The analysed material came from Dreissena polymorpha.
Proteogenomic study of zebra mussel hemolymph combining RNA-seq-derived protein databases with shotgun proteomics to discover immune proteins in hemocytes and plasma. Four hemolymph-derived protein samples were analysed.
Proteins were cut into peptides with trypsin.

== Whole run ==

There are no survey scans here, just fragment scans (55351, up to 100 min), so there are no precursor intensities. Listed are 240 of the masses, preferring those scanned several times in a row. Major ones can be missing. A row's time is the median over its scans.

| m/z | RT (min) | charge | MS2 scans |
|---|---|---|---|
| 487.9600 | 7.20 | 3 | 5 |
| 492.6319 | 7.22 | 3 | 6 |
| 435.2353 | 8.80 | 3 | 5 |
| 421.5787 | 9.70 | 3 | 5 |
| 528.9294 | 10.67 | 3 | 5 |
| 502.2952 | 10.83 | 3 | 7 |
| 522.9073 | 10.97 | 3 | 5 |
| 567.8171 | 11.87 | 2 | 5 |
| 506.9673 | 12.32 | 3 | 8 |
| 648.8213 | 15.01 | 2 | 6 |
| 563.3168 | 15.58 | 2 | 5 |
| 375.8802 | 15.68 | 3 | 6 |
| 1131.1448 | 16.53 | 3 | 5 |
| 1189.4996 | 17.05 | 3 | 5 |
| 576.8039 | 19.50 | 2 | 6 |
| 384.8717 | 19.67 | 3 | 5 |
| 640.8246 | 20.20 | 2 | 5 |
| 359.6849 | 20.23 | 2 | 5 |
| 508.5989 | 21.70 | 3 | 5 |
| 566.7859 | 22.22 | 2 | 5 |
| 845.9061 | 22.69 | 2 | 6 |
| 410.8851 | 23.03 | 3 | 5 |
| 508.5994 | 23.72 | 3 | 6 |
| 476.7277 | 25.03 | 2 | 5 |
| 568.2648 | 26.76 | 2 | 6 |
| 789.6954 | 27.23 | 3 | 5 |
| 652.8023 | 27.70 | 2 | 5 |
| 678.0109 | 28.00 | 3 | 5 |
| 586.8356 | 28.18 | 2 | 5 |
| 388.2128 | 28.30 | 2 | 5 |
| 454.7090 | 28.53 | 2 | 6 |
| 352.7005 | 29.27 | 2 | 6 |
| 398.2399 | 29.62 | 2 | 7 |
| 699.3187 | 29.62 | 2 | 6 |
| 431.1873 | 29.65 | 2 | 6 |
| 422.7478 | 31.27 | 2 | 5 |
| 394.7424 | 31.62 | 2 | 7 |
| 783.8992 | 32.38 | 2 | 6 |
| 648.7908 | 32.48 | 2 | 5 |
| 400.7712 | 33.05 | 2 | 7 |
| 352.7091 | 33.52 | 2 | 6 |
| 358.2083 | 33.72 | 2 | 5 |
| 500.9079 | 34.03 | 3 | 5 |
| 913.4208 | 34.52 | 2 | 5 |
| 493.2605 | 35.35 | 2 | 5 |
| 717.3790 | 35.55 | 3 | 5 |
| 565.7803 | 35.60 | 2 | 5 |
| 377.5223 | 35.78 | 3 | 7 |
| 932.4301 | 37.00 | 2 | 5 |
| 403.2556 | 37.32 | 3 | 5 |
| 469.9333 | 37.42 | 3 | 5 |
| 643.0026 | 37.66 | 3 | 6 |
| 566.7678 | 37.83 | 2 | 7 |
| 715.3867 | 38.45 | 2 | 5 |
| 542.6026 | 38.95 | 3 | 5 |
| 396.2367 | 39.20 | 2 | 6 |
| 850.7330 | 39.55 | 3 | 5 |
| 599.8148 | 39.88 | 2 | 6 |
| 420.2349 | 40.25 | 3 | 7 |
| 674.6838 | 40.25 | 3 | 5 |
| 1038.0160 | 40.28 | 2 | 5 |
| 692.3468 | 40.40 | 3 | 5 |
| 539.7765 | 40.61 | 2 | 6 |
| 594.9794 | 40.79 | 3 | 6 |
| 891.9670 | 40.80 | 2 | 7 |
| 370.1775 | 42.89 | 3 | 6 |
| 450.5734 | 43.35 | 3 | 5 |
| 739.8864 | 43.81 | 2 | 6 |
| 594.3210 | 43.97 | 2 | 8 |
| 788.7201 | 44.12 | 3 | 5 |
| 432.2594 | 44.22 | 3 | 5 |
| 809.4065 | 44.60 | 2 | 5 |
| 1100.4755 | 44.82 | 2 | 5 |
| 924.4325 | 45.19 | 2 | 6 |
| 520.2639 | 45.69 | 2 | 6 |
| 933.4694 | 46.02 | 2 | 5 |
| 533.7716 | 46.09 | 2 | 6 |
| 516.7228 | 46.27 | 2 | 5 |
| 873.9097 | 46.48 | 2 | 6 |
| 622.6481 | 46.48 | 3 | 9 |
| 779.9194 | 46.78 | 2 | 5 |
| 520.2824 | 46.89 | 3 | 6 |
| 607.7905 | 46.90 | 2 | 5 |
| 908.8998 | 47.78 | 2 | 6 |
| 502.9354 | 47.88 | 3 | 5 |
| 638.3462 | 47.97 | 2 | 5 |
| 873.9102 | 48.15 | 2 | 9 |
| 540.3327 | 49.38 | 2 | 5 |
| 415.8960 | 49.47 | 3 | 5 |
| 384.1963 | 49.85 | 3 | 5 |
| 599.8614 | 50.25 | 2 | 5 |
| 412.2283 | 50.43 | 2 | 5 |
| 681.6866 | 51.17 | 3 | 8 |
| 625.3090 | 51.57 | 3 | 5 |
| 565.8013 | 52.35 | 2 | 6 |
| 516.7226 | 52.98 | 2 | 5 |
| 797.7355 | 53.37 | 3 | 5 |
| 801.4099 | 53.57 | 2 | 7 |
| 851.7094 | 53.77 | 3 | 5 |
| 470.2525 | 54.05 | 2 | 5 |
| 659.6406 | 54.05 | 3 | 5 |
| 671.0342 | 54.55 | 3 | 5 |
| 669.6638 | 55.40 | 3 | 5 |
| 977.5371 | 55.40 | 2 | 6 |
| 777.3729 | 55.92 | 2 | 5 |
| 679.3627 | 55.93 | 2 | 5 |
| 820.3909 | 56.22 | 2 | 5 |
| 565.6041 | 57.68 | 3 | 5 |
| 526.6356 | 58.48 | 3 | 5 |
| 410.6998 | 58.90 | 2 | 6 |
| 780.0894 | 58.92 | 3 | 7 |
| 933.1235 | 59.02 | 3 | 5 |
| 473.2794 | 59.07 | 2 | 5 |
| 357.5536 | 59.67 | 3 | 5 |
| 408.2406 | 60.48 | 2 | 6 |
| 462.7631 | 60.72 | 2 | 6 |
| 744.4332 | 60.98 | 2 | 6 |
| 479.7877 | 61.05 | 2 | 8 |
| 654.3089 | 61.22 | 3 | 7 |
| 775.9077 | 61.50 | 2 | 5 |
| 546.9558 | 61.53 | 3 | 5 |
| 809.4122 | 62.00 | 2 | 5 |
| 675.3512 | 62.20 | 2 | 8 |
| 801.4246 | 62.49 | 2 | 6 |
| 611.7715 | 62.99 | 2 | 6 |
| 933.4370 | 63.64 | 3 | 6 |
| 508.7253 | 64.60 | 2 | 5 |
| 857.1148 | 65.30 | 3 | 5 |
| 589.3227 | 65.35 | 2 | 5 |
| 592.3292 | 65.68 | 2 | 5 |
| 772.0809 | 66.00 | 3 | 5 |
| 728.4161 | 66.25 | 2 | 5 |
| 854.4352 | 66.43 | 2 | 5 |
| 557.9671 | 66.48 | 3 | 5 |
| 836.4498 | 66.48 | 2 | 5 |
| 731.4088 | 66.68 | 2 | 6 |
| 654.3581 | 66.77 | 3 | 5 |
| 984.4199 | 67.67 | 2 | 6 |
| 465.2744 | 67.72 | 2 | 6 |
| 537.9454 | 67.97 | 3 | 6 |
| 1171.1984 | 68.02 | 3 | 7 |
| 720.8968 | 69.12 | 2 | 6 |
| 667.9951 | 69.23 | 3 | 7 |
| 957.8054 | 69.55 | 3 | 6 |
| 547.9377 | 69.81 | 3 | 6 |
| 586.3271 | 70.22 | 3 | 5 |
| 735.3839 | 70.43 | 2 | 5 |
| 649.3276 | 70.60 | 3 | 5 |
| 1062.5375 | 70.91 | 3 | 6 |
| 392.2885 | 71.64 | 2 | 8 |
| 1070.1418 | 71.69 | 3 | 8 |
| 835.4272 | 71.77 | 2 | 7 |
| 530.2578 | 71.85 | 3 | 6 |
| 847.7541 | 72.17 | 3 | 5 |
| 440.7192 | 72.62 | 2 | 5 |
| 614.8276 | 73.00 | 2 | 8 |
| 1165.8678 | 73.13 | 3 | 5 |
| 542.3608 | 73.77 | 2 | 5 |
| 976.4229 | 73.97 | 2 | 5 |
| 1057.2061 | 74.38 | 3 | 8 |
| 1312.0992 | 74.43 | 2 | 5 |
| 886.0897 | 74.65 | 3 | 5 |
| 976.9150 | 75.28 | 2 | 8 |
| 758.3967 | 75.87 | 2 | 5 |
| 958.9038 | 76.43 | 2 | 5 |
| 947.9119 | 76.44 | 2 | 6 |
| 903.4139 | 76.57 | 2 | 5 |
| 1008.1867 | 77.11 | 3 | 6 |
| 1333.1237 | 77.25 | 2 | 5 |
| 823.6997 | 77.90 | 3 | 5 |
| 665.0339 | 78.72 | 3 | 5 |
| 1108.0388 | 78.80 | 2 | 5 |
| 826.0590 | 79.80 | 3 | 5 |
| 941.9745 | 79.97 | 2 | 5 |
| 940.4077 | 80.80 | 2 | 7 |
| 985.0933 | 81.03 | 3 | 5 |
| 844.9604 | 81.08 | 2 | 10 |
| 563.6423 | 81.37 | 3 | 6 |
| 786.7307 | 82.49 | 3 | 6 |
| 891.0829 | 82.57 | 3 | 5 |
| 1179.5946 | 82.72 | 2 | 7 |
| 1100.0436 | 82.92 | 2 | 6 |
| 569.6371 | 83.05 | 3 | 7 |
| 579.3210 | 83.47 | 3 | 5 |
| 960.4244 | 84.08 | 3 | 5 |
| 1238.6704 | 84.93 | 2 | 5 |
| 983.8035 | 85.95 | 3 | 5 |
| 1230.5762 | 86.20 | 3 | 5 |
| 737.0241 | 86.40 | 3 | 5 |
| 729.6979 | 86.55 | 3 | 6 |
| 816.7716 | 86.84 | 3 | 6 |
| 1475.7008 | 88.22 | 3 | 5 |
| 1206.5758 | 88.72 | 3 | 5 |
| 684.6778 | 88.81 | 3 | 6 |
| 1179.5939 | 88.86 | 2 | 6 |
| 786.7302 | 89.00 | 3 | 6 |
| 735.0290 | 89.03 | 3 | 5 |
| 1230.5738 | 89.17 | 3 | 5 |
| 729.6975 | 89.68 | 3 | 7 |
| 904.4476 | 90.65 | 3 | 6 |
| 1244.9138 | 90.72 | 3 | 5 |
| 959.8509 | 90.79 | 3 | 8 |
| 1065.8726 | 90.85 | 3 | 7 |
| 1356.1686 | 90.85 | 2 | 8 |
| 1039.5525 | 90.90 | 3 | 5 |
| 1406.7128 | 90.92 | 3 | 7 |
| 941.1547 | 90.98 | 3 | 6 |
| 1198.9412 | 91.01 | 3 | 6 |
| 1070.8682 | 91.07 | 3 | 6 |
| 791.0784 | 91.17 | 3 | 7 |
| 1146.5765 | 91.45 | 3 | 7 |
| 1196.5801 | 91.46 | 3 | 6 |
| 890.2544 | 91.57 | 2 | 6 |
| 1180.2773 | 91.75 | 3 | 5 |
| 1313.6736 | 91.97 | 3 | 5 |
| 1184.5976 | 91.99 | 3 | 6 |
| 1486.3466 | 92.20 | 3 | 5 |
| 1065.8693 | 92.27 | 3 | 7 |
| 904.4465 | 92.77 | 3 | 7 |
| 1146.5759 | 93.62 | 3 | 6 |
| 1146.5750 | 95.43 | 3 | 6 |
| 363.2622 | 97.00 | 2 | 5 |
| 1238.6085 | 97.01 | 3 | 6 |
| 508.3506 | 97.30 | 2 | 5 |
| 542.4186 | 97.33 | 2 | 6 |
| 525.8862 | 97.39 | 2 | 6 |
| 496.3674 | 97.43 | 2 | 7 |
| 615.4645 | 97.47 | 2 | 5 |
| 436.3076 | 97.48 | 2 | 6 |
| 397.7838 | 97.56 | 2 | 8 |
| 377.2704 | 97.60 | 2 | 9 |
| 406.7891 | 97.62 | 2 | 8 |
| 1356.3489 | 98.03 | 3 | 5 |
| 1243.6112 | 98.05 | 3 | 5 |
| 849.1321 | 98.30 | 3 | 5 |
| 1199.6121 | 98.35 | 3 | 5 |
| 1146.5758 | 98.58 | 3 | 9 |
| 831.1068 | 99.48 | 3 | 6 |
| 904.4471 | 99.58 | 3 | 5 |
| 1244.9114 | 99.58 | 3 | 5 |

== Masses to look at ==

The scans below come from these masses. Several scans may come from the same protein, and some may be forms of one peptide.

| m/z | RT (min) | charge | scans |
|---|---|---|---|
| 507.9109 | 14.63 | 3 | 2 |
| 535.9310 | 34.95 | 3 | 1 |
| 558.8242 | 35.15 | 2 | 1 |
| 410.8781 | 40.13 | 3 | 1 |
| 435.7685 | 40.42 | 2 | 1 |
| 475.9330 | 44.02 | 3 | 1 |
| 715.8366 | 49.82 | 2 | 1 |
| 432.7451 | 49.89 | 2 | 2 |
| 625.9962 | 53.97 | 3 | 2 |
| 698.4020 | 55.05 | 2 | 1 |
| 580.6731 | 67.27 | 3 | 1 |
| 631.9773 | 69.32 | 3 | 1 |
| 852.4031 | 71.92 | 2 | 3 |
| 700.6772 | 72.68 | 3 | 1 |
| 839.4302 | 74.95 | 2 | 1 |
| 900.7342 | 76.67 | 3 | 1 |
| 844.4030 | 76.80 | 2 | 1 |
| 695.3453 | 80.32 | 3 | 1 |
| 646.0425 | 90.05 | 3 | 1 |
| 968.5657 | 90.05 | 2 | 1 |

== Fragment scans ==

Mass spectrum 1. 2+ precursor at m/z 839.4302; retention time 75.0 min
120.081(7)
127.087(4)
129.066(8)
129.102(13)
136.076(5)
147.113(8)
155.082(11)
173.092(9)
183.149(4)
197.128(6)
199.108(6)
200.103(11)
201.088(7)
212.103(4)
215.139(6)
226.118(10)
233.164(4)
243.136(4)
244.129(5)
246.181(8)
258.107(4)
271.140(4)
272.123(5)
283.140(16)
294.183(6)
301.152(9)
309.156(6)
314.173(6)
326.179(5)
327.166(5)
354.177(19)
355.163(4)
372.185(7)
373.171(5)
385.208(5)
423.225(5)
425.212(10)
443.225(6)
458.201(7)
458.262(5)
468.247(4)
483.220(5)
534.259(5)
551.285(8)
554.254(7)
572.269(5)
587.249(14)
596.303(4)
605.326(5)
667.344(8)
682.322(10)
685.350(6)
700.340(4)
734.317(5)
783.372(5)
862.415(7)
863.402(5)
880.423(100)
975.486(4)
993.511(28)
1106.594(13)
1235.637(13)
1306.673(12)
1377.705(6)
Annotated peaks: 147.113 is y1, 294.183 is y2, 423.225 is y3, 551.285 is y4, 682.322 is y5, 783.372 is y6, 880.423 is y7, 993.511 is y8, 1106.594 is y9, 1235.637 is y10, 1306.673 is y11, 1377.705 is y12, 129.066 is b2, 200.103 is b3, 301.152 is b4, 372.185 is b5, 443.225 is b6, 572.269 is b7, 685.350 is b8, 129.102 is y1-H2O, 534.259 is y4-NH3, 862.415 is y7-H2O, 863.402 is y7-NH3, 283.140 is b4-H2O, 354.177 is b5-H2O, 425.212 is b6-H2O, 554.254 is b7-H2O, 667.344 is b8-H2O, 155.082 is int. AT-H2O, 173.092 is int. AT, 199.108 is int. PT, 201.088 is int. AE, 215.139 is int. EL-CO, 226.118 is int. AAT-H2O, 243.136 is int. EL, 244.129 is int. AAT, 258.107 is int. QE, 272.123 is int. AAE, 314.173 is int. AEL, 373.171 is int. TAAE, 385.208 is int. AAEL, 587.249 is int. PTMQE, 734.317 is int. PTMQEF, 120.081 is imm. F
Proposed peptide: GAATAAELIPTMQEFK
Conf.: 99%
Also possible: none in contention

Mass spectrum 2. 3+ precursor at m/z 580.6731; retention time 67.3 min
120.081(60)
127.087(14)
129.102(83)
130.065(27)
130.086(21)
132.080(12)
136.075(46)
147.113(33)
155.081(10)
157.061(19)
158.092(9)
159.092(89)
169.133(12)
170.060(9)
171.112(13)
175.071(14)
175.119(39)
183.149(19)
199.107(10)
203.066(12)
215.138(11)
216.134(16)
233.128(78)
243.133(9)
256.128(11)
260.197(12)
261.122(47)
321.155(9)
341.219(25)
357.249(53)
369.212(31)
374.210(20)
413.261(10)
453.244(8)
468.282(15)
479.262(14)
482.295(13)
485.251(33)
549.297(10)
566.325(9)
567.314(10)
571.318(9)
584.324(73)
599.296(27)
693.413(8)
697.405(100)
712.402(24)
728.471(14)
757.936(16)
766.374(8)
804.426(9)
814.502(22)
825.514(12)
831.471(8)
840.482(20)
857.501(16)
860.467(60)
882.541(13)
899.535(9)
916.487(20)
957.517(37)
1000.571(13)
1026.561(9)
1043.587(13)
Annotated peaks: 147.113 is y1, 260.197 is y2, 357.249 is y3, 857.501 is y7, 1043.587 is y8, 216.134 is b2, 571.318 is b10^2, 129.102 is y1-H2O, 130.086 is y1-NH3, 468.282 is y4-H2O, 840.482 is y7-NH3, 1026.561 is y8-NH3, 199.107 is b2-NH3, 453.244 is b5-H2O, 566.325 is b6-H2O, 567.314 is b6-NH3, 256.128 is int. PTG, 369.212 is int. PTGI, 482.295 is int. PTGII, 159.092 is imm. W
Proposed peptide: SKPTGIIWSK[Carbamyl]LEPIK
Conf.: 90%
Also possible: none in contention

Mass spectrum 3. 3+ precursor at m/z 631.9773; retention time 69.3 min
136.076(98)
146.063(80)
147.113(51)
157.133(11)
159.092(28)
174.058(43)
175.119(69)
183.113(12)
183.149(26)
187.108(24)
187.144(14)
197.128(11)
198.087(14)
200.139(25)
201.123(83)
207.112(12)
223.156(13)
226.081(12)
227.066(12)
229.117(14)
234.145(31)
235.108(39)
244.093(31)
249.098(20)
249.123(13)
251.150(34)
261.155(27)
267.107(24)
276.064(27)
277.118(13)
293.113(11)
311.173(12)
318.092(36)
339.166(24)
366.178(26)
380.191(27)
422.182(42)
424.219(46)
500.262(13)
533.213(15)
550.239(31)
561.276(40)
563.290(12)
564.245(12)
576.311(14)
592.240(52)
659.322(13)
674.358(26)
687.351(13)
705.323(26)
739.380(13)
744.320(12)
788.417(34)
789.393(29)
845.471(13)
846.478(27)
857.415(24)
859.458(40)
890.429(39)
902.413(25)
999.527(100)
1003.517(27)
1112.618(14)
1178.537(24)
Annotated peaks: 147.113 is y1, 261.155 is y2, 424.219 is y3, 561.276 is y4, 674.358 is y5, 789.393 is y6, 999.527 is y8, 500.262 is y8^2, 1112.618 is y9, 739.380 is y12^2, 174.058 is b1, 146.063 is a1, 366.178 is int. VEH, 380.191 is int. EHL, 576.311 is int. PIDIH, 136.076 is imm. Y
Proposed peptide: [Acetyl]-MQDVEHLPIDIHYNK
Conf.: 99%
Also possible: none in contention

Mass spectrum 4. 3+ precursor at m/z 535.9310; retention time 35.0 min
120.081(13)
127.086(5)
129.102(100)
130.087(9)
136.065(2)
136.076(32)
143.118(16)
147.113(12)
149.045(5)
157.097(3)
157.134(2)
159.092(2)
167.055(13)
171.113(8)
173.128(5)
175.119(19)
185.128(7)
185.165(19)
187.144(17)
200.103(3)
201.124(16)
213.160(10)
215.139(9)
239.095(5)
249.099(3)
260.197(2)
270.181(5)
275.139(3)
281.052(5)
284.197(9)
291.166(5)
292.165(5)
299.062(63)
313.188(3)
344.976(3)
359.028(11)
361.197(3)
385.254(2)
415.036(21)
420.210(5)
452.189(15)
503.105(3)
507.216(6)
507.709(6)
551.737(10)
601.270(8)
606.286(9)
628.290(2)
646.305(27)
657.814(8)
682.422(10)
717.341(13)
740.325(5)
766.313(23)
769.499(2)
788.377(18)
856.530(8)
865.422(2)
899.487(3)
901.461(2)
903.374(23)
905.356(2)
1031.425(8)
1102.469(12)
Annotated peaks: 175.119 is y1, 361.197 is y2, 606.286 is y4, 766.313 is y5, 903.374 is y6, 452.189 is y6^2, 1031.425 is y7, 1102.469 is y8, 551.737 is y8^2, 601.270 is y9^2, 657.814 is y10^2, 292.165 is b2, 507.709 is y7-NH3^2, 275.139 is b2-NH3, 284.197 is int. LVA, 136.076 is imm. Y, 159.092 is imm. W
Proposed peptide: YKLVAQHC[Carbamidomethyl]NMWR
Conf.: 99%
Also possible: none in contention

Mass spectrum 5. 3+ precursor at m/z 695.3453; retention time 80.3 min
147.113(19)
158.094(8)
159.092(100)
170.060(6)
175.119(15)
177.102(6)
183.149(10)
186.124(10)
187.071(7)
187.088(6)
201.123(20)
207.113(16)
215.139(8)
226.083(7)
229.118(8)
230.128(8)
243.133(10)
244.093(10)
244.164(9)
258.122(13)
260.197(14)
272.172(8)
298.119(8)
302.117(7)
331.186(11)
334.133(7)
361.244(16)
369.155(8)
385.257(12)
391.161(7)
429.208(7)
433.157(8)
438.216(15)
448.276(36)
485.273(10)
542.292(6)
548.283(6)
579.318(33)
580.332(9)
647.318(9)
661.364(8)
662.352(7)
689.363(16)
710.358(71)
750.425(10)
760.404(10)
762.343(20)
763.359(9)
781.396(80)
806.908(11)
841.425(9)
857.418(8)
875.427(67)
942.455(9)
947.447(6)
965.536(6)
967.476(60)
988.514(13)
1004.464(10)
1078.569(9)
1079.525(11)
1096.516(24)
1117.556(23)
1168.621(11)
Annotated peaks: 147.113 is y1, 260.197 is y2, 361.244 is y3, 448.276 is y4, 579.318 is y5, 710.358 is y6, 781.396 is y7, 967.476 is y8, 1096.516 is y9, 485.273 is b5, 542.292 is b6, 689.363 is b7, 760.404 is b8, 875.427 is b9, 438.216 is b9^2, 988.514 is b10, 1117.556 is b11, 763.359 is y13-NH3^2, 857.418 is b9-H2O, 429.208 is b9-H2O^2, 661.364 is a7, 186.124 is int. GK, 187.071 is int. GE, 201.123 is int. DL-CO, 215.139 is int. TI, 226.083 is int. GEG-H2O, 229.118 is int. DL, 230.128 is int. WA-CO, 243.133 is int. LE, 244.093 is int. GEG, 258.122 is int. WA, 391.161 is int. GEGF, 159.092 is imm. W
Proposed peptide: IGKGEGFADLEWAMMSTIK
Conf.: 99%
Also possible: none in contention

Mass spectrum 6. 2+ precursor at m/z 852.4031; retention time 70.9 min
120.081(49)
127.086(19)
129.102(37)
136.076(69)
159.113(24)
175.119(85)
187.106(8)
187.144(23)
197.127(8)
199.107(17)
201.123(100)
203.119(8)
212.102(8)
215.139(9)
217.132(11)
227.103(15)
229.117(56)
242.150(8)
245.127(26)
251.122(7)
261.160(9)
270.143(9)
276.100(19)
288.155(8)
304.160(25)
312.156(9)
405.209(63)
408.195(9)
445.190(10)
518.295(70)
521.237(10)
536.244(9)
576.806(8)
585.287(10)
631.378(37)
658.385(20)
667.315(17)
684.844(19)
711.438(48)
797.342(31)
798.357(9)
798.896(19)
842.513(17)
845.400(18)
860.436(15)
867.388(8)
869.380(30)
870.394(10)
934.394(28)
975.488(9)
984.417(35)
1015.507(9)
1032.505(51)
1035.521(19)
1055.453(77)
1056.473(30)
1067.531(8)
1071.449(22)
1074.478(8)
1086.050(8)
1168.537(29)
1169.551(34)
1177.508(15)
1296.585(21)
Annotated peaks: 175.119 is y1, 667.315 is y6, 798.357 is y7, 869.380 is y8, 984.417 is y9, 1055.453 is y10, 1168.537 is y11, 1296.585 is y12, 261.160 is b2, 408.195 is b3, 536.244 is b4, 120.081 is imm. F, 136.076 is imm. Y
Proposed peptide: LFM[Oxidation]QIADAMASNGYR
Conf.: 90%
Also possible: none in contention

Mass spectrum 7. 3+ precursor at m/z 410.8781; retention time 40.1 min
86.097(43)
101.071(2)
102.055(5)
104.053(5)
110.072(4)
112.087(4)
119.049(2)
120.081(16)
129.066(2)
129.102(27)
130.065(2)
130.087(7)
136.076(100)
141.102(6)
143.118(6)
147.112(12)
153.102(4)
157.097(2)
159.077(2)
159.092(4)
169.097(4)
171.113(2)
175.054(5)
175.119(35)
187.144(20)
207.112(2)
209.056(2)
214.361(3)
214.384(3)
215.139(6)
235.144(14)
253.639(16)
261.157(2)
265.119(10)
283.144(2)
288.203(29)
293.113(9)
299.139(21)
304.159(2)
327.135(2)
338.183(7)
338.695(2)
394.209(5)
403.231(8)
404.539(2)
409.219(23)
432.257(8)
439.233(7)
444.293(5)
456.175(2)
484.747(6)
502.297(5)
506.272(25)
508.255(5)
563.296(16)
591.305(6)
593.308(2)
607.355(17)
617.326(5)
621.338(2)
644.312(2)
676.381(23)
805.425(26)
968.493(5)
Annotated peaks: 175.119 is y1, 304.159 is y2, 432.257 is y3, 563.296 is y4, 676.381 is y5, 338.695 is y5^2, 805.425 is y6, 968.493 is y7, 484.747 is y7^2, 394.209 is y6-H2O^2, 235.144 is a2, 265.119 is int. YE-CO, 293.113 is int. YE, 299.139 is int. YY-CO, 327.135 is int. YY, 456.175 is int. YYE, 86.097 is imm. L/I, 102.055 is imm. E, 104.053 is imm. M, 112.087 is imm. R-NH3, 136.076 is imm. Y
Proposed peptide: VYYELMKER
Conf.: 99%
Also possible: none in contention

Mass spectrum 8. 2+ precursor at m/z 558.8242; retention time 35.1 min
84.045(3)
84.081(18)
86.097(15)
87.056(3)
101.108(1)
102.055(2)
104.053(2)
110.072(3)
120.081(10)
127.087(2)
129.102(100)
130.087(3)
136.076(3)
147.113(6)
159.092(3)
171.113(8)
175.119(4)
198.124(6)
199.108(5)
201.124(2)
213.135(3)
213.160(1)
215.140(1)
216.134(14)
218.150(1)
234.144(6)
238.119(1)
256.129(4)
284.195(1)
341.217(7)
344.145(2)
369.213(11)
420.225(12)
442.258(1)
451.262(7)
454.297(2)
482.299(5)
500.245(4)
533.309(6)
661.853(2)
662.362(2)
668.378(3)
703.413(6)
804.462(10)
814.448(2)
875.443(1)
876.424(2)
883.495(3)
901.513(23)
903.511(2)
Against scan 2, the neutral mass is about 623.36 Da lighter. Shared peaks include that scan's b2 and y1. Moved by the same mass: that scan's y7 to 234.144 (y2 here), y8 to 420.225 (y3 here).
Annotated peaks: 147.113 is y1, 234.144 is y2, 420.225 is y3, 533.309 is y4, 703.413 is y6, 804.462 is y7, 901.513 is y8, 451.262 is y8^2, 216.134 is b2, 883.495 is b8, 442.258 is b8^2, 129.102 is y1-H2O, 130.087 is y1-NH3, 198.124 is b2-H2O, 199.108 is b2-NH3, 238.119 is int. PTG-H2O, 256.129 is int. PTG, 284.195 is int. GII, 369.213 is int. PTGI, 482.299 is int. PTGII, 668.378 is int. PTGIIW, 84.081 is imm. K-NH3, 86.097 is imm. L/I, 101.108 is imm. K, 159.092 is imm. W
Proposed peptide: SKPTGIIWSK
Conf.: 99%
Also possible: none in contention

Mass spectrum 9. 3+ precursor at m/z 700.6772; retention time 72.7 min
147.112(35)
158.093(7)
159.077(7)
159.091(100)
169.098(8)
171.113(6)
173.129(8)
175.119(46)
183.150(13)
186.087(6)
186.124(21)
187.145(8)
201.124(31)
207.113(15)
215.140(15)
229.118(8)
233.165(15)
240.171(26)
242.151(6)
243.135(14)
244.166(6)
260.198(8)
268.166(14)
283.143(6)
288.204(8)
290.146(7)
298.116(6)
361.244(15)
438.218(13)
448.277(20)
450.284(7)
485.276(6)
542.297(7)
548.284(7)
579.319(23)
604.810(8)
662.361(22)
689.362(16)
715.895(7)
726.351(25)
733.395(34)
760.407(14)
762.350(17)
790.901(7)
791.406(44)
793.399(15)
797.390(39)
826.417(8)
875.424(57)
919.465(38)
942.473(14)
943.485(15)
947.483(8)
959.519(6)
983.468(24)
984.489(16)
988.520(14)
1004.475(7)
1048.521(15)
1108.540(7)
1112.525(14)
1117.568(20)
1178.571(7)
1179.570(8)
Against scan 5, the neutral mass is about 16.00 Da heavier. Shared peaks include scan 5's b9^2, b10, b11, y1, y2, y3, y4 and y5. Shifted by that mass: scan 5's y6 to 726.351, y7 to 797.390, y8 to 983.468, y9 to 1112.525.
Annotated peaks: 147.112 is y1, 260.198 is y2, 361.244 is y3, 448.277 is y4, 579.319 is y5, 726.351 is y6, 797.390 is y7, 983.468 is y8, 1112.525 is y9, 171.113 is b2, 485.276 is b5, 542.297 is b6, 689.362 is b7, 760.407 is b8, 875.424 is b9, 438.218 is b9^2, 988.520 is b10, 1117.568 is b11, 662.361 is y6-CH4SO, 733.395 is y7-CH4SO, 1048.521 is y9-CH4SO, 186.124 is int. GK, 187.145 is int. TI-CO, 201.124 is int. DL-CO, 215.140 is int. TI, 229.118 is int. DL, 243.135 is int. LE, 159.091 is imm. W
Proposed peptide: IGKGEGFADLEWAM[Oxidation]MSTIK
Conf.: 95%
Also possible: none in contention

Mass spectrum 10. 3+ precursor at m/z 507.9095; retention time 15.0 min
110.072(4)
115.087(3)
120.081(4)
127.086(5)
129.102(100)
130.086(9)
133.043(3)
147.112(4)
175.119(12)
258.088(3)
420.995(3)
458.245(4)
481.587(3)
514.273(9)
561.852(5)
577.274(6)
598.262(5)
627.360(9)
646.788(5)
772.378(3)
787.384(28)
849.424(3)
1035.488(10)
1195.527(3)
Annotated peaks: 175.119 is y1, 577.274 is y4, 849.424 is y7, 1035.488 is y9, 1195.527 is y10, 598.262 is y10^2, 646.788 is y11^2, 133.043 is imm. C(cam)
Proposed peptide: KTPC[Carbamidomethyl]GEGSKTWDR
Conf.: 99%
Also possible: none in contention

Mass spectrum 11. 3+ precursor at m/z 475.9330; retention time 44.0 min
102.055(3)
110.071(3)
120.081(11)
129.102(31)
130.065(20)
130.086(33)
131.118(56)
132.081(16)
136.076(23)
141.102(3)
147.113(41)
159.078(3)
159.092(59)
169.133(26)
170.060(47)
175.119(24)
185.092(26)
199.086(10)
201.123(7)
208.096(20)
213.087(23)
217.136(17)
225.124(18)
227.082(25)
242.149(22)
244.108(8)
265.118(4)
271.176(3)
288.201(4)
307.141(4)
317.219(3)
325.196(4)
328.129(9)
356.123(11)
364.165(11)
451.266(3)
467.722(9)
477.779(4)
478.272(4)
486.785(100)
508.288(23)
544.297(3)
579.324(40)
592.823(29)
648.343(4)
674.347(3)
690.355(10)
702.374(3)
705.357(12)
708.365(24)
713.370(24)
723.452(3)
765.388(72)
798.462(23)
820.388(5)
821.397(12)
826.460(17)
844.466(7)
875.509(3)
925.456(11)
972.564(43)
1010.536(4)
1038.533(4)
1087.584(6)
Annotated peaks: 147.113 is y1, 317.219 is y3, 875.509 is y8, 972.564 is y9, 486.785 is y9^2, 1087.584 is y10, 544.297 is y10^2, 592.823 is y11^2, 242.149 is b2, 129.102 is y1-H2O, 130.086 is y1-NH3, 477.779 is y9-H2O^2, 478.272 is y9-NH3^2, 648.343 is y12-NH3^2, 225.124 is b2-NH3, 325.196 is int. PAR, 120.081 is imm. F
Proposed peptide: LQPDPARFPSGIK
Conf.: 99%
Also possible: none in contention

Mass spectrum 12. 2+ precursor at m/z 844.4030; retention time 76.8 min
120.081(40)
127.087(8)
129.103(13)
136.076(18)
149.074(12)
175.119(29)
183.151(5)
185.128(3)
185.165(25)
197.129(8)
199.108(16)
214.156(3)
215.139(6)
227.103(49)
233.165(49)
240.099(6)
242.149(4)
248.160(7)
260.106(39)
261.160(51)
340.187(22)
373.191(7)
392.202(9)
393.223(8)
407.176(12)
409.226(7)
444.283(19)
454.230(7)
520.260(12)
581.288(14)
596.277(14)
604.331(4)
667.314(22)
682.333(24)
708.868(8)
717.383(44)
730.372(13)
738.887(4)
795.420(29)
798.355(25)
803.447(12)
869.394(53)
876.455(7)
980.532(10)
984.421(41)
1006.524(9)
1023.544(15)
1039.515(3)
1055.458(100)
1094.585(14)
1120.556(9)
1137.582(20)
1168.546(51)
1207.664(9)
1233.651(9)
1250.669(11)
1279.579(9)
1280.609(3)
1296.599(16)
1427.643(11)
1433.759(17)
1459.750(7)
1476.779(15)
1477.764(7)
Relative to scan 6, the neutral mass is about 16.00 Da lighter. Recurring here: that scan's y1, y6, y7, y8, y9, y10, y11 and y12. Shifted by that mass: that scan's b3 to 392.202.
Annotated peaks: 175.119 is y1, 596.277 is y5, 667.314 is y6, 798.355 is y7, 869.394 is y8, 984.421 is y9, 1055.458 is y10, 1168.546 is y11, 1296.599 is y12, 1427.643 is y13, 261.160 is b2, 392.202 is b3, 520.260 is b4, 1279.579 is y12-NH3, 233.165 is a2, 185.128 is int. IA, 214.156 is int. QI-CO, 242.149 is int. QI, 260.106 is int. MQ, 373.191 is int. MQI, 407.176 is int. FMQ, 120.081 is imm. F, 136.076 is imm. Y
Proposed peptide: LFMQIADAMASNGYR
Conf.: 99%
Also possible: none in contention

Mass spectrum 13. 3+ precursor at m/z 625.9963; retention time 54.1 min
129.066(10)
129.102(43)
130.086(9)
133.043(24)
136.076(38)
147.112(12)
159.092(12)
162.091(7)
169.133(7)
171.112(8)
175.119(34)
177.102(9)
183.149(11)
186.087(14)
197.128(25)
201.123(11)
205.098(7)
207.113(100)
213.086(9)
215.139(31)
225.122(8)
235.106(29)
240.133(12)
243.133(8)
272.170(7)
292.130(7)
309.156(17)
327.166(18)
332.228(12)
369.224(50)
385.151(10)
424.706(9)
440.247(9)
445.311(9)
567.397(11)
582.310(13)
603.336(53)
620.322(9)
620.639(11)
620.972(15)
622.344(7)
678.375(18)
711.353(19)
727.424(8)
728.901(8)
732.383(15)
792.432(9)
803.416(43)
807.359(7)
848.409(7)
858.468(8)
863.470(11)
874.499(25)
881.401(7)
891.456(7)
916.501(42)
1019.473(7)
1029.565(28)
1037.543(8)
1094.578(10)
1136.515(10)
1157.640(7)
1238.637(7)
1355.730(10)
Annotated peaks: 175.119 is y1, 272.170 is y2, 369.224 is y3, 603.336 is y5, 732.383 is y6, 803.416 is y7, 916.501 is y8, 1157.640 is y10, 1355.730 is y12, 678.375 is y12^2, 728.901 is y13^2, 235.106 is b2, 292.130 is b3, 207.113 is a2, 620.322 is prec-NH3^3, 177.102 is int. FG-CO, 186.087 is int. GQ, 205.098 is int. FG, 309.156 is int. QTP-H2O, 327.166 is int. QTP, 440.247 is int. PTQL
Proposed peptide: SFGQTPTQLLAEPHPPR
Conf.: 99%
Also possible: none in contention

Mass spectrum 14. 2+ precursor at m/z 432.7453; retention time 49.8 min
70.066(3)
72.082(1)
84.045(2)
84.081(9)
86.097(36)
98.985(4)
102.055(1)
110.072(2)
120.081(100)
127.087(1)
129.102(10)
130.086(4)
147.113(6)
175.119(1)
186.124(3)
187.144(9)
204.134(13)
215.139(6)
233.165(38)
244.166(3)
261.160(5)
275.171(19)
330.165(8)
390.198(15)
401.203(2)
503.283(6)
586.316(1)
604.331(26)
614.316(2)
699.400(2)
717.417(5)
Annotated peaks: 147.113 is y1, 204.134 is y2, 275.171 is y3, 390.198 is y4, 503.283 is y5, 604.331 is y6, 717.417 is y7, 261.160 is b2, 129.102 is y1-H2O, 130.086 is y1-NH3, 186.124 is y2-H2O, 586.316 is y6-H2O, 699.400 is y7-H2O, 233.165 is a2, 187.144 is int. LT-CO, 215.139 is int. LT, 330.165 is int. TLD, 401.203 is int. TLDA, 84.081 is imm. K-NH3, 86.097 is imm. L/I, 120.081 is imm. F
Proposed peptide: FLTLDAGK
Conf.: 99%
Also possible: none in contention

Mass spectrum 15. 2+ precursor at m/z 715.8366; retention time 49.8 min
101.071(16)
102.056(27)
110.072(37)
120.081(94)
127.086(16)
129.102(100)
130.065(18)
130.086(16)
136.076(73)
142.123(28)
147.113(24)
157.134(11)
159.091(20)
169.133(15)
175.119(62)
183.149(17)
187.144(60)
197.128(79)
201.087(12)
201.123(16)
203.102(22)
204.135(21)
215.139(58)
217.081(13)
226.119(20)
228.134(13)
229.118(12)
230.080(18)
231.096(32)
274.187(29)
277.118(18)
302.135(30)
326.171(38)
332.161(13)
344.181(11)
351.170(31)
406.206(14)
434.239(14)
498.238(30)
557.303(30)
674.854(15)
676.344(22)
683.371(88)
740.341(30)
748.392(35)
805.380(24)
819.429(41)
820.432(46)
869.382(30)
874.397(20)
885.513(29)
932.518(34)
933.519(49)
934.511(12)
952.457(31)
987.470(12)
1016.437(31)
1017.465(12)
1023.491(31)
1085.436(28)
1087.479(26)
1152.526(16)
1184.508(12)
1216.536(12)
Annotated peaks: 147.113 is y1, 204.135 is y2, 351.170 is y3, 498.238 is y4, 740.341 is y6, 869.382 is y7, 1087.479 is y9, 1216.536 is y10, 215.139 is b2, 344.181 is b3, 805.380 is b7, 129.102 is y1-H2O, 130.086 is y1-NH3, 434.239 is y4-CH4SO, 676.344 is y6-CH4SO, 952.457 is y8-CH4SO, 1023.491 is y9-CH4SO, 1152.526 is y10-CH4SO, 197.128 is b2-H2O, 326.171 is b3-H2O, 187.144 is a2, 302.135 is int. TEA, 101.071 is imm. Q, 102.056 is imm. E, 120.081 is imm. F
Proposed peptide: ITEAFENQFM[Oxidation]GK
Conf.: 99%
Also possible: none in contention

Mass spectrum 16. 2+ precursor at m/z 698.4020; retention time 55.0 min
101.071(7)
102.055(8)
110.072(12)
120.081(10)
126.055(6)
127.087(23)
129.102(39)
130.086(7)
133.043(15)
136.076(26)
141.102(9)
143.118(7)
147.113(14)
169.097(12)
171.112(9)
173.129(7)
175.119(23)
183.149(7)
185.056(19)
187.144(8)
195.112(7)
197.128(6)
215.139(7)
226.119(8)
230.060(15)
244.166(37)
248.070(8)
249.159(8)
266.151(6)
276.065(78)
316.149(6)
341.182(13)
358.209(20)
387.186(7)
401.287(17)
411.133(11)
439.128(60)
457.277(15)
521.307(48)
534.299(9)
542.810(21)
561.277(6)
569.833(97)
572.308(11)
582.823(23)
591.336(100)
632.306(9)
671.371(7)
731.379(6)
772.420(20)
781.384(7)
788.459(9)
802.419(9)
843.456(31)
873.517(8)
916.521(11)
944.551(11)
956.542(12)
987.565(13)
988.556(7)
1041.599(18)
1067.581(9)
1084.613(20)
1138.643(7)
Annotated peaks: 175.119 is y1, 401.287 is y3, 788.459 is y6, 916.521 is y8, 987.565 is y9, 1084.613 is y10, 542.810 is y10^2, 591.336 is y11^2, 215.139 is b2, 1067.581 is y10-NH3, 534.299 is y10-NH3^2, 582.823 is y11-NH3^2, 197.128 is b2-H2O, 187.144 is a2, 226.119 is int. PAG, 266.151 is int. PPA
Proposed peptide: ITPPAGATK[Carbamyl]DILR
Conf.: 85%
Also possible: none in contention

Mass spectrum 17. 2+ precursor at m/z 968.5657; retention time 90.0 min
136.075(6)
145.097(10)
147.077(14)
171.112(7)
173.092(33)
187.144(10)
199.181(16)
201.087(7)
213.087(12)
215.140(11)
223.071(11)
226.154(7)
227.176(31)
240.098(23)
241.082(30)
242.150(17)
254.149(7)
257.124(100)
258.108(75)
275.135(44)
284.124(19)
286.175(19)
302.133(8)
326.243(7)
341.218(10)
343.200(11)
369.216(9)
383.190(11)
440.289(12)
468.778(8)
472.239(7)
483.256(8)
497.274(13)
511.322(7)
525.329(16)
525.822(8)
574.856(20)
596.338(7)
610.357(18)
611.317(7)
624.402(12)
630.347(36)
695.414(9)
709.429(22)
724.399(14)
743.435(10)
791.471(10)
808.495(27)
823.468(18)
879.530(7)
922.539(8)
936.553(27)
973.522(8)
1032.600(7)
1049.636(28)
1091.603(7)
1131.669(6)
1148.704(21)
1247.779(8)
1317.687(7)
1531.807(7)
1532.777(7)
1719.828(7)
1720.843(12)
Annotated peaks: 147.077 is y1, 275.135 is y2, 227.176 is b2, 326.243 is b3, 440.289 is b4, 695.414 is b7, 808.495 is b8, 936.553 is b9, 1049.636 is b10, 1148.704 is b11, 1247.779 is b12, 257.124 is y2-H2O, 258.108 is y2-NH3, 472.239 is y4-NH3, 791.471 is b8-NH3, 1131.669 is b11-NH3, 199.181 is a2, 284.124 is int. AET-H2O, 302.133 is int. AET, 341.218 is int. QIV, 343.200 is int. TIQ, 369.216 is int. PTGI, 497.274 is int. PTGIQ, 610.357 is int. PTGIQI
Proposed peptide: LLVNPTGIQIVVAETIQQ
Conf.: 90%
Also possible: none in contention
Likely interfering peptide: TALVDAAGVASLLSTAEC[Carbamidomethyl]VVTELPKEEK, 3+, precursor 967.85. Ions: 173.092 is b2, 286.175 is b3, 630.347 is y5, 743.435 is y6, 973.522 is y8

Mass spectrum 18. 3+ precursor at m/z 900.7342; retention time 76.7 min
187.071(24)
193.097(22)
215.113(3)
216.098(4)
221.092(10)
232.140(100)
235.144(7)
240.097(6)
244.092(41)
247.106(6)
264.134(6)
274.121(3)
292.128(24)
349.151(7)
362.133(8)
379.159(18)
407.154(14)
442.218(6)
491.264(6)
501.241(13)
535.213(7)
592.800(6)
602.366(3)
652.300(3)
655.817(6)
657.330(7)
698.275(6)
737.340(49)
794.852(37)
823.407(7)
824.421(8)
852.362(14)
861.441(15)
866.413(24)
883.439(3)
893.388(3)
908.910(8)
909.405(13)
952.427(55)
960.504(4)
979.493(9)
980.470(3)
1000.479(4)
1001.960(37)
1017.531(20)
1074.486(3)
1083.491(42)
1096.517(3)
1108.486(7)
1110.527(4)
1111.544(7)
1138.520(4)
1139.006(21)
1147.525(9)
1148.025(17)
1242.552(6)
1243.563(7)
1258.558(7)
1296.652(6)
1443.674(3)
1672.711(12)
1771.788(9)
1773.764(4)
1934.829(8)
Annotated peaks: 232.140 is y2, 501.241 is y5, 657.330 is y6, 883.439 is y8, 442.218 is y8^2, 737.340 is y12^2, 794.852 is y13^2, 852.362 is y14^2, 908.910 is y15^2, 952.427 is y16^2, 1001.960 is y17^2, 1083.491 is y18^2, 1147.525 is y19^2, 187.071 is b2, 244.092 is b3, 407.154 is b4, 535.213 is b5, 698.275 is b6, 215.113 is y2-NH3, 866.413 is y8-NH3, 979.493 is y9-NH3, 1110.527 is y10-NH3, 1074.486 is y18-H2O^2, 1138.520 is y19-H2O^2, 1139.006 is y19-NH3^2, 216.098 is a3, 379.159 is a4, 193.097 is int. GY-CO, 221.092 is int. GY, 264.134 is int. YQ-CO, 292.128 is int. YQ, 349.151 is int. GYQ, 652.300 is int. PERGPD, 909.405 is y15^2 M+1, 1148.025 is y19^2 M+1
Proposed peptide: DAGYQYVSIDDC[Carbamidomethyl]WMLPERGPDGR
Conf.: 99%
Also possible: none in contention

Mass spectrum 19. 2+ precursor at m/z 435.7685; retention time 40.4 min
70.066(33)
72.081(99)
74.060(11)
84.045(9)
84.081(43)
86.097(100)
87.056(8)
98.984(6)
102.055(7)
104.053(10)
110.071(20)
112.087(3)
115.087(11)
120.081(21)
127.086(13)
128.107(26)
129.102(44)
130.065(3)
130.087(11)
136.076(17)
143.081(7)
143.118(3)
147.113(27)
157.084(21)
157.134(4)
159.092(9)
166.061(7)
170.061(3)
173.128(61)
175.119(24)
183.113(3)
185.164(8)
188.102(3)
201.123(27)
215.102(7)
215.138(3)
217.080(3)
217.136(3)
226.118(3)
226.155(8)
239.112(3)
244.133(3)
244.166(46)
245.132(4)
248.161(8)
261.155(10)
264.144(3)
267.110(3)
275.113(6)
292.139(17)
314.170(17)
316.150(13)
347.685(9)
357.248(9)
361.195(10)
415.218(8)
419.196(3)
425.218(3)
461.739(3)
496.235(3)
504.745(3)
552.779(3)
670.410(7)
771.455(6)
Annotated peaks: 147.113 is y1, 244.166 is y2, 357.248 is y3, 670.410 is y6, 771.455 is y7, 201.123 is b2, 316.150 is b3, 415.218 is b4, 129.102 is y1-H2O, 130.087 is y1-NH3, 226.155 is y2-H2O, 183.113 is b2-H2O, 173.128 is a2, 215.102 is int. DV, 217.080 is int. TD, 314.170 is int. DVV, 70.066 is imm. P, 72.081 is imm. V, 74.060 is imm. T, 84.081 is imm. K-NH3, 86.097 is imm. L/I
Proposed peptide: VTDVVLPK
Conf.: 99%
Also possible: none in contention

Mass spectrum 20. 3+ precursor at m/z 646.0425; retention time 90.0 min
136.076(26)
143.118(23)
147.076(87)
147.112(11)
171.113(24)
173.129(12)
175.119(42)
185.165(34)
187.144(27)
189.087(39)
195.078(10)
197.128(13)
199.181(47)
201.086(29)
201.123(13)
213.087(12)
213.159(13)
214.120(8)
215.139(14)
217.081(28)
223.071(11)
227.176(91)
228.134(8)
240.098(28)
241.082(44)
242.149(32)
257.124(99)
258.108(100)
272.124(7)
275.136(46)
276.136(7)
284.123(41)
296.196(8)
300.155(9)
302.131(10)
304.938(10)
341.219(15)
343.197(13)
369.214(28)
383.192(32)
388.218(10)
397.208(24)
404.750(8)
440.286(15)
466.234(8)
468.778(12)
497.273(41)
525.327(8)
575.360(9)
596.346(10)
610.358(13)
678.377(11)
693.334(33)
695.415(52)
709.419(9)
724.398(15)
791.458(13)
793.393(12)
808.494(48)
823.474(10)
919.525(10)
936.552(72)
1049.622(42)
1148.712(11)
The same neutral mass as scan 17, at another charge and at about the same time. Shared peaks include scan 17's b4, b7, b8, b9, b10, b11, y1 and y2.
Annotated peaks: 147.076 is y1, 275.136 is y2, 388.218 is y3, 227.176 is b2, 440.286 is b4, 695.415 is b7, 808.494 is b8, 936.552 is b9, 1049.622 is b10, 1148.712 is b11, 257.124 is y2-H2O, 258.108 is y2-NH3, 678.377 is b7-NH3, 791.458 is b8-NH3, 919.525 is b9-NH3, 199.181 is a2, 300.155 is int. VAE, 341.219 is int. QIV, 343.197 is int. TIQ, 369.214 is int. PTGI, 497.273 is int. PTGIQ, 610.358 is int. PTGIQI
Proposed peptide: LLVNPTGIQIVVAETIQQ
Conf.: 99%
Also possible: none in contention

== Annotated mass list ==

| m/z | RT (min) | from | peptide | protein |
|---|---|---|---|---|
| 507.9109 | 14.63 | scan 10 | KTPC[Carbamidomethyl]GEGSKTWDR | Small ribosomal subunit protein uS10 (A0A9D4CCB7) |
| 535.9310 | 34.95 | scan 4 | YKLVAQHC[Carbamidomethyl]NMWR | Alpha-galactosidase (A0A9D4K6V2) |
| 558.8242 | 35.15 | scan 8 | SKPTGIIWSK | Methenyltetrahydrofolate synthase domain-containing protein (A0A9D3Z3N2) |
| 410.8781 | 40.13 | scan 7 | VYYELMKER | 2-oxoglutarate dehydrogenase E1 component/KDG C-terminal domain-containing protein (A0A9D4LPZ9) |
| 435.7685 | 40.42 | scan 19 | VTDVVLPK | Neurobeachin (A0A9D4ELK2) |
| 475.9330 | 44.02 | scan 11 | LQPDPARFPSGIK | Alpha-galactosidase (A0A9D4K6V2) |
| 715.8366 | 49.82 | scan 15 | ITEAFENQFM[Oxidation]GK | Alpha-galactosidase (A0A9D4K6V2) |
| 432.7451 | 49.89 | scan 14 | FLTLDAGK | Methenyltetrahydrofolate synthase domain-containing protein (A0A9D3Z3N2) |
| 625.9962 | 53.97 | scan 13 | SFGQTPTQLLAEPHPPR | Neurobeachin (A0A9D4ELK2) |
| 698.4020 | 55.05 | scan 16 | ITPPAGATK[Carbamyl]DILR | Methenyltetrahydrofolate synthase domain-containing protein (A0A9D3Z3N2) |
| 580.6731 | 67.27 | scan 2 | SKPTGIIWSK[Carbamyl]LEPIK | Methenyltetrahydrofolate synthase domain-containing protein (A0A9D3Z3N2) |
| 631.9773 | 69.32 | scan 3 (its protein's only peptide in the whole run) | [Acetyl]-MQDVEHLPIDIHYNK | CDK5 regulatory subunit-associated protein 3 (A0A9D4BRE8) (rests on one peptide) |
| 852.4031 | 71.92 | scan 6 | LFM[Oxidation]QIADAMASNGYR | Alpha-galactosidase (A0A9D4K6V2) |
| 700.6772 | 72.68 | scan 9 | IGKGEGFADLEWAM[Oxidation]MSTIK | Methenyltetrahydrofolate synthase domain-containing protein (A0A9D3Z3N2) |
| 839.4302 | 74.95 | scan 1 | GAATAAELIPTMQEFK | Methenyltetrahydrofolate synthase domain-containing protein (A0A9D3Z3N2) |
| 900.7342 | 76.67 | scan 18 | DAGYQYVSIDDC[Carbamidomethyl]WMLPERGPDGR | Alpha-galactosidase (A0A9D4K6V2) |
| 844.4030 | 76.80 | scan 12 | LFMQIADAMASNGYR | Alpha-galactosidase (A0A9D4K6V2) |
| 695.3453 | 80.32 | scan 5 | IGKGEGFADLEWAMMSTIK | Methenyltetrahydrofolate synthase domain-containing protein (A0A9D3Z3N2) |
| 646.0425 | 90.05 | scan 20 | LLVNPTGIQIVVAETIQQ | Alpha-galactosidase (A0A9D4K6V2) |
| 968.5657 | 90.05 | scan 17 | LLVNPTGIQIVVAETIQQ | Alpha-galactosidase (A0A9D4K6V2) |

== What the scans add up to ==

- Scans 1, 2, 5, 8, 9, 14 and 16: 6 peptides of Methenyltetrahydrofolate synthase domain-containing protein (DPMN_070751, A0A9D3Z3N2). These scans cover residues 79-94, 112-119, 136-148, 188-206 and 255-269 of its 326 residues.
- Scans 4, 6, 11, 12, 15, 17, 18 and 20: 6 peptides of Alpha-galactosidase (DPMN_107322, A0A9D4K6V2). These scans cover residues 65-115, 215-226, 382-393 and 402-419 of its 419 residues.
- Scans 13 and 19: 2 peptides of Neurobeachin (DPMN_159519, A0A9D4ELK2). These scans cover residues 274-281 and 359-375 of its 761 residues.